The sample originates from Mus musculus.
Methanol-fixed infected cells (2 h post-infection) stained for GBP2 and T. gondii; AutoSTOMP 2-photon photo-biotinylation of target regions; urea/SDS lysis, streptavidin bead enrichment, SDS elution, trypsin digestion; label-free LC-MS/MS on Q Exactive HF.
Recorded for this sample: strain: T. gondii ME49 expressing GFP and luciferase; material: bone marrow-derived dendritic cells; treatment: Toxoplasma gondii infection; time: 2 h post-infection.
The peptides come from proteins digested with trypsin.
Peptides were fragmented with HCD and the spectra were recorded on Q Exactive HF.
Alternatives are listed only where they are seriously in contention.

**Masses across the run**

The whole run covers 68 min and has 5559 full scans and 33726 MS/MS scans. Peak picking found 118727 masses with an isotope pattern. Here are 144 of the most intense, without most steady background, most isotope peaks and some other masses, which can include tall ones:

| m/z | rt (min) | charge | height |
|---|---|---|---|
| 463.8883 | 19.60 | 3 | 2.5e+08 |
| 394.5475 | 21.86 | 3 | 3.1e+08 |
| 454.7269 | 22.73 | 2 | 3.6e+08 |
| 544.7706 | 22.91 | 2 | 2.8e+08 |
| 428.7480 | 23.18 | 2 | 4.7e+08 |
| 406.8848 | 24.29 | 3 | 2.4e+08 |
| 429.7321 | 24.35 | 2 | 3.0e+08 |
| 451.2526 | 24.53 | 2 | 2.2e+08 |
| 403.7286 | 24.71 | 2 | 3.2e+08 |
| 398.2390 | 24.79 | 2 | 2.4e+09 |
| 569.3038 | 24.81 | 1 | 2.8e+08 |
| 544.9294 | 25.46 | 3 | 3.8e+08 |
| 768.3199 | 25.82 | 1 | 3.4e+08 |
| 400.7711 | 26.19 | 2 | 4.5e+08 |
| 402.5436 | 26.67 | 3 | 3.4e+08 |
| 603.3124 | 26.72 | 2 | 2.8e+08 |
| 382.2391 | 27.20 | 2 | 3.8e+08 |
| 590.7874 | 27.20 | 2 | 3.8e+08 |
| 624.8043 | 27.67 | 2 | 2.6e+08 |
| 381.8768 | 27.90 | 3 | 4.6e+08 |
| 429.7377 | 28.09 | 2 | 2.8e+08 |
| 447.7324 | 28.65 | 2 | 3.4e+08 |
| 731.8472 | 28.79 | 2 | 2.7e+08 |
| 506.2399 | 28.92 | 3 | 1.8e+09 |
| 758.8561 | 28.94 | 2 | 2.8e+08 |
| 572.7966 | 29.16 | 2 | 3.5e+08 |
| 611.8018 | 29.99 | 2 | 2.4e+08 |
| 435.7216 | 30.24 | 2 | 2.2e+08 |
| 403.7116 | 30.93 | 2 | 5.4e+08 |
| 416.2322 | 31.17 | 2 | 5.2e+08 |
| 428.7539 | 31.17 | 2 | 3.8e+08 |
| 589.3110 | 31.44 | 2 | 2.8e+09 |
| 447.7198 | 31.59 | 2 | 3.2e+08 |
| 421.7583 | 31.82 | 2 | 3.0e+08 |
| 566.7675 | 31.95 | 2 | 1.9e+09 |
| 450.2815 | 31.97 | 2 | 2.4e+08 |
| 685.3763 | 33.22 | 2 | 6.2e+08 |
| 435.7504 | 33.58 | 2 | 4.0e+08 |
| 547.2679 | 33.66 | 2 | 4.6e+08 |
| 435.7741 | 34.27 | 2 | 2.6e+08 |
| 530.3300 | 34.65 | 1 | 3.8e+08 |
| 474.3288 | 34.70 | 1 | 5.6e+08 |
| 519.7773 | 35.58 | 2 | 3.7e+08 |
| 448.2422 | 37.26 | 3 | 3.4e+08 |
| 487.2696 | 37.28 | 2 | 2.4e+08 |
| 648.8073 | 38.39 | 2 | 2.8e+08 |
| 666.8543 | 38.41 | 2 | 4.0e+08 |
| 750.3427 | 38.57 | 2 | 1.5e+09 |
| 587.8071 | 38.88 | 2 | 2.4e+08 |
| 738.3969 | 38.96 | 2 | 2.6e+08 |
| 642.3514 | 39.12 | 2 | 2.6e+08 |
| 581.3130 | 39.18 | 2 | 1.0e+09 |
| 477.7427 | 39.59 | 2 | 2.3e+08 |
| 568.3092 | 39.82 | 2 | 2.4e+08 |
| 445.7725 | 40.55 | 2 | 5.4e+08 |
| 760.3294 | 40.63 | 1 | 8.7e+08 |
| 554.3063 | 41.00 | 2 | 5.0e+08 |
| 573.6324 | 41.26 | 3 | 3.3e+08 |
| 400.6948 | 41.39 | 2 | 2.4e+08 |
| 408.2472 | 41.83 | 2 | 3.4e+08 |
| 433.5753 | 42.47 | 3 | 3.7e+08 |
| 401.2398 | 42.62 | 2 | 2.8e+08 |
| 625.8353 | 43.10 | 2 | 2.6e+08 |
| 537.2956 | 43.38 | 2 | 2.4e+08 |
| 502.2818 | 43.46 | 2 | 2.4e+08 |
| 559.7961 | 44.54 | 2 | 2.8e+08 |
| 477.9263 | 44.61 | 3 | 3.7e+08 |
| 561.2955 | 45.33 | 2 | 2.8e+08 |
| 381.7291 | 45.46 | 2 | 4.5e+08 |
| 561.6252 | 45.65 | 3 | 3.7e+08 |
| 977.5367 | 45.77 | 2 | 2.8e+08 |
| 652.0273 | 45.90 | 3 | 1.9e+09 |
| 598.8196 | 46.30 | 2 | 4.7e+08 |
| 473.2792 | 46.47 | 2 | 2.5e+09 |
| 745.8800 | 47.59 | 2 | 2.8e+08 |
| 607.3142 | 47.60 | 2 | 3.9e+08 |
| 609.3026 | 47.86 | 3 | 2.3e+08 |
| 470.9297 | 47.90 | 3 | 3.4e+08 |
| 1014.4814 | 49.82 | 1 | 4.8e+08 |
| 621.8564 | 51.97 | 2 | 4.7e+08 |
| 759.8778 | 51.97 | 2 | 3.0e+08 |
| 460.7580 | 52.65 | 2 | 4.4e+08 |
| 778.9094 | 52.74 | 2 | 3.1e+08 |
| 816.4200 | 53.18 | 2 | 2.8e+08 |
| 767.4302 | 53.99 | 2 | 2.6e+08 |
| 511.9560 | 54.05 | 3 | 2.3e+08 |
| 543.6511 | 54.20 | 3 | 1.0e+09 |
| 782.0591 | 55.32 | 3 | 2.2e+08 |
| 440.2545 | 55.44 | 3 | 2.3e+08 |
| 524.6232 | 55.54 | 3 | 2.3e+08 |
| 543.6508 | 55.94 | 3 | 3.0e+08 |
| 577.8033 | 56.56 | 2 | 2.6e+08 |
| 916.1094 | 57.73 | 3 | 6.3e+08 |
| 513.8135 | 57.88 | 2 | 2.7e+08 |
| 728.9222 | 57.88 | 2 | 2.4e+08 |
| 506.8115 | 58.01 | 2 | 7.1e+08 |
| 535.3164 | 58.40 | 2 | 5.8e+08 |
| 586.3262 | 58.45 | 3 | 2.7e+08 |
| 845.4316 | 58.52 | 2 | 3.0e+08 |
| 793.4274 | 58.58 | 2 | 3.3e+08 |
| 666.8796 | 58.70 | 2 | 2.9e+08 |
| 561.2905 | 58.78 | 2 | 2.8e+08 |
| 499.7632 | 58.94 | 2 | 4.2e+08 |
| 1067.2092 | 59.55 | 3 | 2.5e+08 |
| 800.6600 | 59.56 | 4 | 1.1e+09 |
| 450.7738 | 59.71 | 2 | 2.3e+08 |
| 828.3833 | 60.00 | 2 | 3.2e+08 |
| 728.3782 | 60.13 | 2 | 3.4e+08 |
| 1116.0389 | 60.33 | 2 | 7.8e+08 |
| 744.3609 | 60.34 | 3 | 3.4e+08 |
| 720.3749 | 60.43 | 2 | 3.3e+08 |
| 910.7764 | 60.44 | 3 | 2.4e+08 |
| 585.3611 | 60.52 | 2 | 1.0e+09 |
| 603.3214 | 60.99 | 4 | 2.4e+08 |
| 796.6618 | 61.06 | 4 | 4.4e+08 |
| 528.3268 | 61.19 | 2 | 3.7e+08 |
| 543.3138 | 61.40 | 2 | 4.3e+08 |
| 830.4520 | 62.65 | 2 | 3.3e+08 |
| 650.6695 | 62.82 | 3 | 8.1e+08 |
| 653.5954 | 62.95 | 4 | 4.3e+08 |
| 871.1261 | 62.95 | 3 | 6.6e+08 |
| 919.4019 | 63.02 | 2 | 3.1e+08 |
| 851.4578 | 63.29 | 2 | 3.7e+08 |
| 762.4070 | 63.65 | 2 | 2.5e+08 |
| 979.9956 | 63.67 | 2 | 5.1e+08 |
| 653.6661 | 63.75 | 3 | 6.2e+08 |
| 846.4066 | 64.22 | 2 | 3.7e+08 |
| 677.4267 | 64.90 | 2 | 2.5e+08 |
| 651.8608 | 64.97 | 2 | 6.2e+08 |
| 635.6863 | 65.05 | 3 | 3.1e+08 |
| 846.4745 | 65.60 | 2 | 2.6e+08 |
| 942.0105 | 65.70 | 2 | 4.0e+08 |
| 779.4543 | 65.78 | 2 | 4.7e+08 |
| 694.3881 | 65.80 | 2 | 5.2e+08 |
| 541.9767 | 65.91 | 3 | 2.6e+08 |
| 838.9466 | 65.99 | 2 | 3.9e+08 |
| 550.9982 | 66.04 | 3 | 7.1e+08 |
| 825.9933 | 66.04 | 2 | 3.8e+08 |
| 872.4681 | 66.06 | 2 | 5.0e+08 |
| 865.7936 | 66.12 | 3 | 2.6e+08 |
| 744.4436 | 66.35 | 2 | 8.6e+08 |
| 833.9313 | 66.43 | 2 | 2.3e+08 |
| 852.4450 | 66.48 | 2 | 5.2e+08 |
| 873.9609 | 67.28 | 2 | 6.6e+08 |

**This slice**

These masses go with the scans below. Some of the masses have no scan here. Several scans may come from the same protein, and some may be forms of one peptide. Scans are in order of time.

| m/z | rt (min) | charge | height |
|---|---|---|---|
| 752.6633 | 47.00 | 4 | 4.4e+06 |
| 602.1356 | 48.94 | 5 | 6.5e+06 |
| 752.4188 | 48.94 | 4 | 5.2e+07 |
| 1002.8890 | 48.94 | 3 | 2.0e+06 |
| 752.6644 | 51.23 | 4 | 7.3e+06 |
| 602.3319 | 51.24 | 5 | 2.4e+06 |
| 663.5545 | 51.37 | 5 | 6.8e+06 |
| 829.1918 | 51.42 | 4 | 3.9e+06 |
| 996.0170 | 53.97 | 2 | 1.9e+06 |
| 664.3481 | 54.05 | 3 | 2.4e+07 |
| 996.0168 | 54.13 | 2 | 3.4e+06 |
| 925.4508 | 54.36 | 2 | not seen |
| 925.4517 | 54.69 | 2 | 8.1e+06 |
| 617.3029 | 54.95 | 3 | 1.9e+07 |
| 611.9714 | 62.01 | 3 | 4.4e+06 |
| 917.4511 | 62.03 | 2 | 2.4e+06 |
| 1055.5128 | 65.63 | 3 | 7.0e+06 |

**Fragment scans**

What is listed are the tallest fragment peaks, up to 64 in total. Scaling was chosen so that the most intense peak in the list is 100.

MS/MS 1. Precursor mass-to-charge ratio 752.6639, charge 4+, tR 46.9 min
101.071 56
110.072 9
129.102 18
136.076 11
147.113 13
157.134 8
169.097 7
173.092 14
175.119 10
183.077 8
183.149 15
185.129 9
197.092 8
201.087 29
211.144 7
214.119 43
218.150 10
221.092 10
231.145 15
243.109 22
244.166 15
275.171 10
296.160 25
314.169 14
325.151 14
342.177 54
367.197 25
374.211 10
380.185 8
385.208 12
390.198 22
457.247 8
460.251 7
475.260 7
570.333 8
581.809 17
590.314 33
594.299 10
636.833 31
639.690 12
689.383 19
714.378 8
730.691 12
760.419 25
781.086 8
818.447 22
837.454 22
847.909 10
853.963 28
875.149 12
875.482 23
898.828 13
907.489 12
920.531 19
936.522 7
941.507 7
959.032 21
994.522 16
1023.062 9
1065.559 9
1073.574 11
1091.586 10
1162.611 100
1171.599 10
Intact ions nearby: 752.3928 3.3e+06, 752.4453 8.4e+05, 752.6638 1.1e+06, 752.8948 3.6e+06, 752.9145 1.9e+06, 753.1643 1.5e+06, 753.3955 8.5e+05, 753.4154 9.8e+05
Suggested sequence: EALAIAVSHAGAPIAN(deam)AATQTKPLHIGNAAK
Match probability: 75%
Could also be: something else (25%)
Protein: Cis-aconitate decarboxylase (Acod1, P54987), if the peptide is right
Peaks accounted for:
147.113: y1
218.150: y2
460.251: y5
920.531: y9
818.447: y16(2+)
853.963: y17(2+)
959.032: y19(2+)
639.690: y19(3+)
1023.062: y21(2+)
837.454: y26(3+)
875.149: y27(3+)
898.828: y28(3+)
936.522: y29(3+)
201.087: b2
314.169: b3
385.208: b4
1091.586: b12
129.102: y1-H2O
183.077: b2-H2O
296.160: b3-H2O
367.197: b4-H2O
1073.574: b12-H2O
173.092: a2
243.109: int(GNA)
101.071: Q immonium
110.072: H immonium
875.482: y27(3+) 13C

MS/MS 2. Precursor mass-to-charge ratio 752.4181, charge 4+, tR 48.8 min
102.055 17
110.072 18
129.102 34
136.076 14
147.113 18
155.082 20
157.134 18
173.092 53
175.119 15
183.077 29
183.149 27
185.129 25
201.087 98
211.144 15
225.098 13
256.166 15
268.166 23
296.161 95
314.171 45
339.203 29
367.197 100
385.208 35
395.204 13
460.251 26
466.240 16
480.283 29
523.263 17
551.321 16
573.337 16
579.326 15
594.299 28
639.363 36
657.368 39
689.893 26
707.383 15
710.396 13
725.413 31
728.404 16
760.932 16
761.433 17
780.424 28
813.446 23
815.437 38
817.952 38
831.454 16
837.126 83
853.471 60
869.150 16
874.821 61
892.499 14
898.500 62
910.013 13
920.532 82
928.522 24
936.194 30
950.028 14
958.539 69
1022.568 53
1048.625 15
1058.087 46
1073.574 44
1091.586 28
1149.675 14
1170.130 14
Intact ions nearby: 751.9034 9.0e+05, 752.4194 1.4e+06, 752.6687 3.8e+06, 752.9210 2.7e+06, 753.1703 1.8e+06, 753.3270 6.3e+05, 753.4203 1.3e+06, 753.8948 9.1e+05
Suggested sequence: EALAIAVSHAGAPIANAATQTKPLHIGNAAK
Match probability: 99%
Protein: Cis-aconitate decarboxylase (Acod1, P54987)
Peaks accounted for:
147.113: y1
460.251: y5
573.337: y6
710.396: y7
920.532: y9
1048.625: y10
1149.675: y11
689.893: y13(2+)
725.413: y14(2+)
760.932: y15(2+)
817.952: y16(2+)
853.471: y17(2+)
910.013: y18(2+)
958.539: y19(2+)
1022.568: y21(2+)
1058.087: y22(2+)
1170.130: y24(2+)
780.424: y24(3+)
813.446: y25(3+)
837.126: y26(3+)
874.821: y27(3+)
898.500: y28(3+)
936.194: y29(3+)
201.087: b2
314.171: b3
385.208: b4
1091.586: b12
129.102: y1-H2O
950.028: y19-NH3(2+)
183.077: b2-H2O
296.161: b3-H2O
367.197: b4-H2O
480.283: b5-H2O
551.321: b6-H2O
1073.574: b12-H2O
102.055: a1
173.092: a2
157.134: int(AL-CO)
183.149: int(PI-CO)
185.129: int(AL)
211.144: int(PI)
225.098: int(SH)
256.166: int(ALA)
339.203: int(GAPI)
395.204: int(AVSH)
110.072: H immonium
761.433: y15(2+) 13C

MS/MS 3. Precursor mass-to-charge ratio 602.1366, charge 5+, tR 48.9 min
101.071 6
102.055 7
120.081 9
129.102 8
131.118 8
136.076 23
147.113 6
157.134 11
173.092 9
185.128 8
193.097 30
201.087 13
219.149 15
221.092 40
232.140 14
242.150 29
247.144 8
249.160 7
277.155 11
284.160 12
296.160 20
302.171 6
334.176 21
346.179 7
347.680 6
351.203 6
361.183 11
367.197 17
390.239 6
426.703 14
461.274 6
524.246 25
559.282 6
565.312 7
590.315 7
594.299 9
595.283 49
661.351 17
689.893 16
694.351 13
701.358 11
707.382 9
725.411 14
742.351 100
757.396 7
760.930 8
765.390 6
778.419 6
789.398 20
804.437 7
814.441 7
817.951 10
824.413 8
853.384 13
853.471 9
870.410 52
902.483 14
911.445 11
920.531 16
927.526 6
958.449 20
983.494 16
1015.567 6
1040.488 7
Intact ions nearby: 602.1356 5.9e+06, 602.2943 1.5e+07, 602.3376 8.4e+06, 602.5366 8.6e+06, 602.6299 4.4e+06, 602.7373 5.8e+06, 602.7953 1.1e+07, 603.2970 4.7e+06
The same neutral mass as scan 2, in a different charge state and at about the same time. Shared peaks include that scan's b2, y1, y9, y13(2+), y14(2+), y15(2+), y16(2+) and y17(2+).
Suggested sequence: EALAIAVSHAGAPIANAATQTKPLHIGNAAK
Match probability: 90%
Protein: Cis-aconitate decarboxylase (Acod1, P54987)
Peaks accounted for:
147.113: y1
920.531: y9
689.893: y13(2+)
725.411: y14(2+)
760.930: y15(2+)
817.951: y16(2+)
853.471: y17(2+)
201.087: b2
129.102: y1-H2O
296.160: b3-H2O
367.197: b4-H2O
102.055: a1
173.092: a2
101.071: Q immonium
Probably mixed in: GYLQFAYEGR (2+, m/z 602.29): b2 221.092, y2 232.140, b3 334.176, y3 361.183, y4 524.246, y5 595.283, y6 742.351, y7 870.410, y8 983.494

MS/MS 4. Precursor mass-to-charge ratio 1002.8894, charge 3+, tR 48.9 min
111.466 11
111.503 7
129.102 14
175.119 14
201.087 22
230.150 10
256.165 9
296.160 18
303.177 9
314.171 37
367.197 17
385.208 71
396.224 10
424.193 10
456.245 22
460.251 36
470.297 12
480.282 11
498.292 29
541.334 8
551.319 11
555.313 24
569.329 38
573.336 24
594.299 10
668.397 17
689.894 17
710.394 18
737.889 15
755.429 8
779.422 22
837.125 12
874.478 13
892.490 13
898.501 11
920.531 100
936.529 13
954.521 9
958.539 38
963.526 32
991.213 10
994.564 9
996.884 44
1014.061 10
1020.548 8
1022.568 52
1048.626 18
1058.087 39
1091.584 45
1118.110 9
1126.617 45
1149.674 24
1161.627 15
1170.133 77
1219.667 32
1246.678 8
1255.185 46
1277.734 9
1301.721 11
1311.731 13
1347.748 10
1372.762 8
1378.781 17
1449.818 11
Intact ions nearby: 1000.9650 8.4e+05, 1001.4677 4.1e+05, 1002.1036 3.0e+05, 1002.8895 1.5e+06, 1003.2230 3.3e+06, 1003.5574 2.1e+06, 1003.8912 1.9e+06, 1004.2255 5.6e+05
The same neutral mass as scan 3, at another charge and at about the same time. The peaks in common include that scan's b2, y9 and y13(2+).
Suggested sequence: EALAIAVSHAGAPIANAATQTKPLHIGNAAK
Match probability: 99%
Protein: Cis-aconitate decarboxylase (Acod1, P54987)
Peaks accounted for:
460.251: y5
573.336: y6
710.394: y7
920.531: y9
1048.626: y10
1149.674: y11
1277.734: y12
1378.781: y13
689.894: y13(2+)
1449.818: y14
958.539: y19(2+)
1022.568: y21(2+)
1058.087: y22(2+)
1126.617: y23(2+)
1170.133: y24(2+)
1219.667: y25(2+)
1255.185: y26(2+)
1311.731: y27(2+)
898.501: y28(3+)
201.087: b2
314.171: b3
385.208: b4
498.292: b5
569.329: b6
668.397: b7
755.429: b8
892.490: b9
963.526: b10
1020.548: b11
1091.584: b12
1301.721: b14
1372.762: b15
779.422: b17(2+)
129.102: y1-H2O
1014.061: y21-NH3(2+)
1118.110: y23-NH3(2+)
1161.627: y24-NH3(2+)
1246.678: y26-NH3(2+)
296.160: b3-H2O
367.197: b4-H2O
480.282: b5-H2O
551.319: b6-H2O
874.478: b9-H2O
470.297: a5
541.334: a6
996.884: precursor-H2O(3+)
230.150: int(TK)
256.165: int(ALA)
396.224: int(PIAN)

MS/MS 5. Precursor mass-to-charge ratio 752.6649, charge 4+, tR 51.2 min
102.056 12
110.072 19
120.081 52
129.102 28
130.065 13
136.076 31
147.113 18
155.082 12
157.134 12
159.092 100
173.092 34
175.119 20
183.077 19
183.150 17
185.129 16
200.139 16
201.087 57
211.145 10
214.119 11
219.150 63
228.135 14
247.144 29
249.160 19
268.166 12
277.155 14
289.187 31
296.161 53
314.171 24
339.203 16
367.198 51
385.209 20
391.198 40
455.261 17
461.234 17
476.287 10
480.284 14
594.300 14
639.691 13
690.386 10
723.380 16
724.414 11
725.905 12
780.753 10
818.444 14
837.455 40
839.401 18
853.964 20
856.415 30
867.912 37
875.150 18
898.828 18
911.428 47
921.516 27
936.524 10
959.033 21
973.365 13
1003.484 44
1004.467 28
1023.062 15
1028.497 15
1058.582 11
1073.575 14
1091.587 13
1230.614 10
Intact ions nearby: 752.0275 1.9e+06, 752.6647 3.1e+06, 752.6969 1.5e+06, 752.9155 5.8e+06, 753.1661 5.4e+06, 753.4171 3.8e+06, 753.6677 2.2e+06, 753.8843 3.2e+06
Against scan 3, this peptide measures about 0.98 Da heavier. Shared peaks include that scan's b2 and y1. Moved by the same mass, divided by the ion's charge: that scan's y9 to 921.516, y13(2+) to 690.386, y14(2+) to 725.905, y16(2+) to 818.444, y17(2+) to 853.964.
Suggested sequence: EALAIAVSHAGAPIANAATQTKPLHIGN(deam)AAK
Match probability: 95%
Protein: Cis-aconitate decarboxylase (Acod1, P54987)
Peaks accounted for:
147.113: y1
289.187: y3
461.234: y5
921.516: y9
690.386: y13(2+)
725.905: y14(2+)
818.444: y16(2+)
853.964: y17(2+)
959.033: y19(2+)
639.691: y19(3+)
1023.062: y21(2+)
1058.582: y22(2+)
780.753: y24(3+)
837.455: y26(3+)
875.150: y27(3+)
898.828: y28(3+)
936.524: y29(3+)
201.087: b2
314.171: b3
385.209: b4
1091.587: b12
129.102: y1-H2O
200.139: y2-H2O
183.077: b2-H2O
296.161: b3-H2O
367.198: b4-H2O
480.284: b5-H2O
1073.575: b12-H2O
102.056: a1
173.092: a2
157.134: int(AL-CO)
183.150: int(PI-CO)
185.129: int(AL)
211.145: int(PI)
339.203: int(GAPI)
455.261: int(QTKP)
110.072: H immonium

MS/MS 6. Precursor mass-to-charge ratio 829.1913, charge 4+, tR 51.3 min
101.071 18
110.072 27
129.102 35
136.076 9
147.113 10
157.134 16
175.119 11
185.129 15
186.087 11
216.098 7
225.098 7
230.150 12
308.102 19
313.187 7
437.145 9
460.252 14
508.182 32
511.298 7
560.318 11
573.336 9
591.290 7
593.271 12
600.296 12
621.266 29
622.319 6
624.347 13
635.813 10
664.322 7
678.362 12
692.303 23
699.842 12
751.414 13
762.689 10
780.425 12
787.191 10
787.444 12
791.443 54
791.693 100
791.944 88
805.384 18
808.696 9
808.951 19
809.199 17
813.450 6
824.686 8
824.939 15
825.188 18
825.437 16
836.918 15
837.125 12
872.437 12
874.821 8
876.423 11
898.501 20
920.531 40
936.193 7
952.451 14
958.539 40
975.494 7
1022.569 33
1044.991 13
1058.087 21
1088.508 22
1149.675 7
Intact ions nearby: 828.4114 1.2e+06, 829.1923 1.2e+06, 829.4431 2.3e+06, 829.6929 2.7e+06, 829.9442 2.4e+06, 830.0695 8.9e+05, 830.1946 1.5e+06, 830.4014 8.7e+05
Compared with scan 3, this peptide measures about 307.09 Da heavier. Shared peaks include scan 3's y1 and y9. Moved by the same mass: that scan's b2 to 508.182 (b4 here).
Suggested sequence: C(triox)REALAIAVSHAGAPIANAATQTKPLHIGNAAK
Match probability: 85%
Could also be: something else (15%)
Protein: Cis-aconitate decarboxylase (Acod1, P54987)
Peaks accounted for:
147.113: y1
460.252: y5
573.336: y6
920.531: y9
1149.675: y11
958.539: y19(2+)
1022.569: y21(2+)
1058.087: y22(2+)
751.414: y23(3+)
780.425: y24(3+)
813.450: y25(3+)
837.125: y26(3+)
874.821: y27(3+)
898.501: y28(3+)
936.193: y29(3+)
791.443: y32(4+)
308.102: b2
437.145: b3
508.182: b4
621.266: b5
692.303: b6
805.384: b7
876.423: b8
975.494: b9
600.296: b11(2+)
635.813: b12(2+)
664.322: b13(2+)
699.842: b14(2+)
622.319: b19(3+)
129.102: y1-H2O
808.951: y16-H2O(2+)
591.290: b11-H2O(2+)
593.271: a5
824.686: precursor-H2O(4+)
824.939: precursor-NH3(4+)
157.134: int(AL-CO)
185.129: int(AL)
186.087: int(AN)
225.098: int(SH)
230.150: int(TK)
101.071: Q immonium
110.072: H immonium
791.693: y32(4+) 13C
791.944: y32(4+) 13C2
825.188: precursor-NH3(4+) 13C
825.437: precursor-NH3(4+) 13C2

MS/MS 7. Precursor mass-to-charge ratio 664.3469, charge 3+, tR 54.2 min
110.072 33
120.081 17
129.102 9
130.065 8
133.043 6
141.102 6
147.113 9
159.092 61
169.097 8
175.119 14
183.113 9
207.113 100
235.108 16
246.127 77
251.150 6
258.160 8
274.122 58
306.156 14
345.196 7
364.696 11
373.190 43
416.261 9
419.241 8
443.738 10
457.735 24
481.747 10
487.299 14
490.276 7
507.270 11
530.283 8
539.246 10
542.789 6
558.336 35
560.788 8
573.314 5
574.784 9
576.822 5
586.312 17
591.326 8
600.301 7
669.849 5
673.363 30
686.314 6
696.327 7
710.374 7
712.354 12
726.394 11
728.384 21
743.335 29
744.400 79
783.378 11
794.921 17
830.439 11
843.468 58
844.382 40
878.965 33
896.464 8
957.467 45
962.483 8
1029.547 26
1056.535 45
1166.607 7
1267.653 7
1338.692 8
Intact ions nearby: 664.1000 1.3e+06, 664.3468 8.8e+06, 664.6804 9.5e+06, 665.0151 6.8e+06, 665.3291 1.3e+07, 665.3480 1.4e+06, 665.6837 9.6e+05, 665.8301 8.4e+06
Suggested sequence: SFPAHLATHWVADAAAAVR
Match probability: 99%
Protein: Cis-aconitate decarboxylase (Acod1, P54987)
Peaks accounted for:
175.119: y1
416.261: y4
487.299: y5
558.336: y6
673.363: y7
744.400: y8
843.468: y9
1029.547: y10
1166.607: y11
1267.653: y12
1338.692: y13
669.849: y13(2+)
726.394: y14(2+)
794.921: y15(2+)
830.439: y16(2+)
878.965: y17(2+)
586.312: y17(3+)
235.108: b2
962.483: b9
481.747: b9(2+)
574.784: b10(2+)
207.113: a2
141.102: int(PA-CO)
169.097: int(PA)
251.150: int(HL)
306.156: int(PAH)
419.241: int(PAHL)
490.276: int(PAHLA)
591.326: int(PAHLAT)
110.072: H immonium
120.081: F immonium
159.092: W immonium
Probably mixed in: C(cam)LVLTGFGGYDK (2+, m/z 665.33): y1 147.113, b2 274.122, b3 373.190, y5 539.246, y6 686.314, y7 743.335, y8 844.382, y9 957.467, y10 1056.535

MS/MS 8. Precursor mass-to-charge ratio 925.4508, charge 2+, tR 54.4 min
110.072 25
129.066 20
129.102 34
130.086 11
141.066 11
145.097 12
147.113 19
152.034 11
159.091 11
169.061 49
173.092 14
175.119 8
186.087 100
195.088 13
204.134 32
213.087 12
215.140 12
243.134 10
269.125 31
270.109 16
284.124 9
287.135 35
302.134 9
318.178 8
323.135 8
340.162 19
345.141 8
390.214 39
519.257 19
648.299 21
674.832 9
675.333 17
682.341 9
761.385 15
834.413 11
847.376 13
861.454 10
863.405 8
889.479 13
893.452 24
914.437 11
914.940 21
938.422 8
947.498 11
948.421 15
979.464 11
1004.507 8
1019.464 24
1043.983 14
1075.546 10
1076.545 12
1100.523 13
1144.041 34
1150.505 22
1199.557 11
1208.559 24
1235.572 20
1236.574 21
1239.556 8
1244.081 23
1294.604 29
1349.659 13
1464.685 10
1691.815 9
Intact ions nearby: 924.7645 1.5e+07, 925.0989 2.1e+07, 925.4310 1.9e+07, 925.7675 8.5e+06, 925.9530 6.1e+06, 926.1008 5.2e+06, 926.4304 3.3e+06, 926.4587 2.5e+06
Suggested sequence: HGM(ox)EATFLAM(ox)LGLQGNK
Match probability: 90%
Protein: Cis-aconitate decarboxylase (Acod1, P54987)
Peaks accounted for:
147.113: y1
318.178: y3
947.498: y9
195.088: b2
129.102: y1-H2O
130.086: y1-NH3
893.452: precursor-CH4SO(2+)
110.072: H immonium
Probably mixed in: GQTAESLEEHNLDIC(cam)ADKIEEWGK (3+, m/z 924.77): b2 186.087, y2 204.134, b3 287.135, y3 390.214, y4 519.257, y5 648.299, y6 761.385, y7 889.479, y8 1004.507, y9 1075.546, y10 1235.572

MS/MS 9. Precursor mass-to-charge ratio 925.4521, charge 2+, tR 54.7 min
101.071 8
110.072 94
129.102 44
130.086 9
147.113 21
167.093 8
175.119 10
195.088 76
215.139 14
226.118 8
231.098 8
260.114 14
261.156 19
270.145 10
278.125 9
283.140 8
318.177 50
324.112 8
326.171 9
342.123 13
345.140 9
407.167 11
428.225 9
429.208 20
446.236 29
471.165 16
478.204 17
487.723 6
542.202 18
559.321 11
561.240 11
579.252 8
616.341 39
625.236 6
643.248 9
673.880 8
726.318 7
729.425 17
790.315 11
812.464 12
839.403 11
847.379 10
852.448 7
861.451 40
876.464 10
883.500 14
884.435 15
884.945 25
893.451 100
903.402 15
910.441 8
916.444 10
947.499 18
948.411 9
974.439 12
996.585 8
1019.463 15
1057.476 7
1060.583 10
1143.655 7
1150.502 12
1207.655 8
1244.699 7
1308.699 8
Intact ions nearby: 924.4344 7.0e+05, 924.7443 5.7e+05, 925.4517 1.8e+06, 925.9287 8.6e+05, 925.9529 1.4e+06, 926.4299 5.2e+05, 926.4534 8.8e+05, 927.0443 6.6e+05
The same precursor as scan 8 and at about the same time. The peaks in common include scan 8's b2, y1, y3 and y9.
Suggested sequence: HGM(ox)EATFLAM(ox)LGLQGNK
Match probability: 99%
Protein: Cis-aconitate decarboxylase (Acod1, P54987)
Peaks accounted for:
147.113: y1
261.156: y2
318.177: y3
446.236: y4
559.321: y5
616.341: y6
729.425: y7
876.464: y8
947.499: y9
1060.583: y10
1207.655: y11
1308.699: y12
195.088: b2
342.123: b3
471.165: b4
542.202: b5
643.248: b6
790.315: b7
903.402: b8
974.439: b9
487.723: b9(2+)
561.240: b10(2+)
129.102: y1-H2O
130.086: y1-NH3
428.225: y4-H2O
429.208: y4-NH3
812.464: y8-CH4SO
883.500: y9-CH4SO
996.585: y10-CH4SO
1143.655: y11-CH4SO
1244.699: y12-CH4SO
278.125: b3-CH4SO
324.112: b3-H2O
407.167: b4-CH4SO
478.204: b5-CH4SO
579.252: b6-CH4SO
625.236: b6-H2O
726.318: b7-CH4SO
839.403: b8-CH4SO
910.441: b9-CH4SO
1057.476: b10-CH4SO
167.093: a2
893.451: precursor-CH4SO(2+)
916.444: precursor-H2O(2+)
101.071: Q immonium
110.072: H immonium

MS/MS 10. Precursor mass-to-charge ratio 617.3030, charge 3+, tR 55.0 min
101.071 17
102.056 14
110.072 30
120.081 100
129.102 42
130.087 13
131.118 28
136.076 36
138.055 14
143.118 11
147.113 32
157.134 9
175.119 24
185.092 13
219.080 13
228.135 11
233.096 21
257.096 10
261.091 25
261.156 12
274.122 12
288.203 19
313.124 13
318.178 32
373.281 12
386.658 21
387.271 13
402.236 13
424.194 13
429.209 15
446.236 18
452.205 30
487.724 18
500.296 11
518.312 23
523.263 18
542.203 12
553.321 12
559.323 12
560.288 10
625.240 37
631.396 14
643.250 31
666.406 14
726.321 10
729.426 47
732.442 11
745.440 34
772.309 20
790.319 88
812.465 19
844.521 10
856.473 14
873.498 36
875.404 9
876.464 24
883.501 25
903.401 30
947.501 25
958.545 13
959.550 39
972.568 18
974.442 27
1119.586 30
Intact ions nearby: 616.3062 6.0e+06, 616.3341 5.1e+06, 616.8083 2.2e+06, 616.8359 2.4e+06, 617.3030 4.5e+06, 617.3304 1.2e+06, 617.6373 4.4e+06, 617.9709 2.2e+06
Same neutral mass as scan 8, in a different charge state. The peaks in common include scan 8's y1, y3 and y9.
Suggested sequence: HGM(ox)EATFLAM(ox)LGLQGNK
Match probability: 99%
Protein: Cis-aconitate decarboxylase (Acod1, P54987)
Peaks accounted for:
147.113: y1
261.156: y2
318.178: y3
446.236: y4
559.323: y5
729.426: y7
876.464: y8
947.501: y9
542.203: b5
643.250: b6
790.319: b7
903.401: b8
452.205: b8(2+)
974.442: b9
487.724: b9(2+)
129.102: y1-H2O
130.087: y1-NH3
429.209: y4-NH3
812.465: y8-CH4SO
883.501: y9-CH4SO
625.240: b6-H2O
313.124: b6-H2O(2+)
726.321: b7-CH4SO
772.309: b7-H2O
386.658: b7-H2O(2+)
875.404: a8
219.080: int(AM(ox))
101.071: Q immonium
102.056: E immonium
110.072: H immonium
120.081: F immonium
Probably mixed in: SGAHAVPQILHM(ox)PDFEGLYPVHLAVHAR (5+, m/z 616.52): y1 175.119, b5 424.194, b6 523.263, y5 553.321, y6 666.406

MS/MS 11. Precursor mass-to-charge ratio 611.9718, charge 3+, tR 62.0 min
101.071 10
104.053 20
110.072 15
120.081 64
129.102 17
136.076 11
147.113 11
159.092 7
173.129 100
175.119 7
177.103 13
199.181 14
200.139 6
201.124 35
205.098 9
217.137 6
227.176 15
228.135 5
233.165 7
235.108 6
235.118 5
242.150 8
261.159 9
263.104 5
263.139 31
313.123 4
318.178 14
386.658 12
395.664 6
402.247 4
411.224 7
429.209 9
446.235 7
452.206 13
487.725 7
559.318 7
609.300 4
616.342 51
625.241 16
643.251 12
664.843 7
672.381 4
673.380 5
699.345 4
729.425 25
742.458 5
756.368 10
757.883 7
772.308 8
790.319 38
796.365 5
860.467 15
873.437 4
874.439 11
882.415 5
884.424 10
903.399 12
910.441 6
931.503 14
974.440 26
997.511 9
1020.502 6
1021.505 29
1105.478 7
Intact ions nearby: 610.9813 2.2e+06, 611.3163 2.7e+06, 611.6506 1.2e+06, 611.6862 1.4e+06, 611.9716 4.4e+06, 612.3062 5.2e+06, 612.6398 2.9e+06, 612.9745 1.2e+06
Compared with scan 8, the neutral mass is about 15.99 Da lighter. The peaks in common include that scan's y1 and y3. Moved by the same mass: that scan's y9 to 931.503.
Suggested sequence: HGM(ox)EATFLAMLGLQGNK
Match probability: 99%
Protein: Cis-aconitate decarboxylase (Acod1, P54987)
Peaks accounted for:
147.113: y1
261.159: y2
318.178: y3
446.235: y4
559.318: y5
616.342: y6
729.425: y7
860.467: y8
931.503: y9
643.251: b6
790.319: b7
395.664: b7(2+)
903.399: b8
452.206: b8(2+)
974.440: b9
487.725: b9(2+)
1105.478: b10
129.102: y1-H2O
429.209: y4-NH3
625.241: b6-H2O
313.123: b6-H2O(2+)
772.308: b7-H2O
386.658: b7-H2O(2+)
910.441: b9-CH4SO
242.150: int(LQ)
101.071: Q immonium
104.053: M immonium
110.072: H immonium
120.081: F immonium

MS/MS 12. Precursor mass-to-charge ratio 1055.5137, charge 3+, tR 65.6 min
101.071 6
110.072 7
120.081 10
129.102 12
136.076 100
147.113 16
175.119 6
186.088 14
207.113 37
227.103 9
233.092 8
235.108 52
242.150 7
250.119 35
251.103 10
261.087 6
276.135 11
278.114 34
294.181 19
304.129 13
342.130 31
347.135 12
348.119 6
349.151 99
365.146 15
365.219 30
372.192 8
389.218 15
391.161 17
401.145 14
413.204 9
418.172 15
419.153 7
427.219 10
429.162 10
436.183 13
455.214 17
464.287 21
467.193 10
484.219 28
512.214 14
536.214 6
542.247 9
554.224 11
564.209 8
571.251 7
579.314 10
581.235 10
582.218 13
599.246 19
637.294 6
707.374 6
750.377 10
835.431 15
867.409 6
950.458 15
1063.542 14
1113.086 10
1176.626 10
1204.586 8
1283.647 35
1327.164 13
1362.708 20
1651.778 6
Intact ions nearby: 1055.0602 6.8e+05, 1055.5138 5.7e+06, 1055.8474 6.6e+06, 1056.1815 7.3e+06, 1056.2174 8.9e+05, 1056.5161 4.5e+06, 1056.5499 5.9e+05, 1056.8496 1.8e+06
Suggested sequence: YANYSPEDLPSLDSHIWLLDQQDVAFK
Match probability: 99%
Protein: Cis-aconitate decarboxylase (Acod1, P54987)
Peaks accounted for:
147.113: y1
294.181: y2
365.219: y3
464.287: y4
579.314: y5
707.374: y6
835.431: y7
950.458: y8
1063.542: y9
1176.626: y10
1362.708: y11
1113.086: y19(2+)
1283.647: y22(2+)
1327.164: y23(2+)
235.108: b2
349.151: b3
512.214: b4
599.246: b5
129.102: y1-H2O
581.235: b5-H2O
582.218: b5-NH3
207.113: a2
484.219: a4
571.251: a5
186.088: int(AN)
227.103: int(PE)
233.092: int(YS-H2O)
250.119: int(NY-CO)
251.103: int(YS)
278.114: int(NY)
342.130: int(PED)
347.135: int(NYS-H2O)
365.146: int(NYS)
413.204: int(DLPS)
429.162: int(SPED)
436.183: int(ANYS)
455.214: int(PEDL)
637.294: int(PSLDSH)
101.071: Q immonium
110.072: H immonium
120.081: F immonium
136.076: Y immonium

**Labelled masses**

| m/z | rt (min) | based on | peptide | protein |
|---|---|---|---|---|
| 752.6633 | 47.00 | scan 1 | EALAIAVSHAGAPIAN(deam)AATQTKPLHIGNAAK (uncertain) | Acod1, if the peptide is right |
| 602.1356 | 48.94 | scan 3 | EALAIAVSHAGAPIANAATQTKPLHIGNAAK | Acod1 |
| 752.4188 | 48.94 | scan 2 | EALAIAVSHAGAPIANAATQTKPLHIGNAAK | Acod1 |
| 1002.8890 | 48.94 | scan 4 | EALAIAVSHAGAPIANAATQTKPLHIGNAAK | Acod1 |
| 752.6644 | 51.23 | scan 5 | EALAIAVSHAGAPIANAATQTKPLHIGN(deam)AAK | Acod1 |
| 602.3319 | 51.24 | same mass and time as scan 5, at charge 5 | EALAIAVSHAGAPIANAATQTKPLHIGN(deam)AAK | Acod1 |
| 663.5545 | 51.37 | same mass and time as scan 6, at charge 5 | C(triox)REALAIAVSHAGAPIANAATQTKPLHIGNAAK | Acod1 |
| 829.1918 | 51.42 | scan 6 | C(triox)REALAIAVSHAGAPIANAATQTKPLHIGNAAK | Acod1 |
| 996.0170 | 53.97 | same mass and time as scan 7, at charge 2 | SFPAHLATHWVADAAAAVR | Acod1 |
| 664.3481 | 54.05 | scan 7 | SFPAHLATHWVADAAAAVR | Acod1 |
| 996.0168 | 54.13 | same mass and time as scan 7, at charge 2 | SFPAHLATHWVADAAAAVR | Acod1 |
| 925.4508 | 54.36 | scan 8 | HGM(ox)EATFLAM(ox)LGLQGNK | Acod1 |
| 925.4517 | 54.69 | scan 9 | HGM(ox)EATFLAM(ox)LGLQGNK | Acod1 |
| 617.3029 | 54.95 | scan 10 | HGM(ox)EATFLAM(ox)LGLQGNK | Acod1 |
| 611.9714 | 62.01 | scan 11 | HGM(ox)EATFLAMLGLQGNK | Acod1 |
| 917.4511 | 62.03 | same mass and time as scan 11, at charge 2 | HGM(ox)EATFLAMLGLQGNK | Acod1 |
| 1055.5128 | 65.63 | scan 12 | YANYSPEDLPSLDSHIWLLDQQDVAFK | Acod1 |

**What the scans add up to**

- Scans 2, 3, 4, 5, 6, 7, 8, 9, 10, 11 and 12: 5 peptides of Cis-aconitate decarboxylase (Acod1, P54987). These scans cover residues 184-233 and 246-291 of its 488 residues. Scan 1 may belong here too.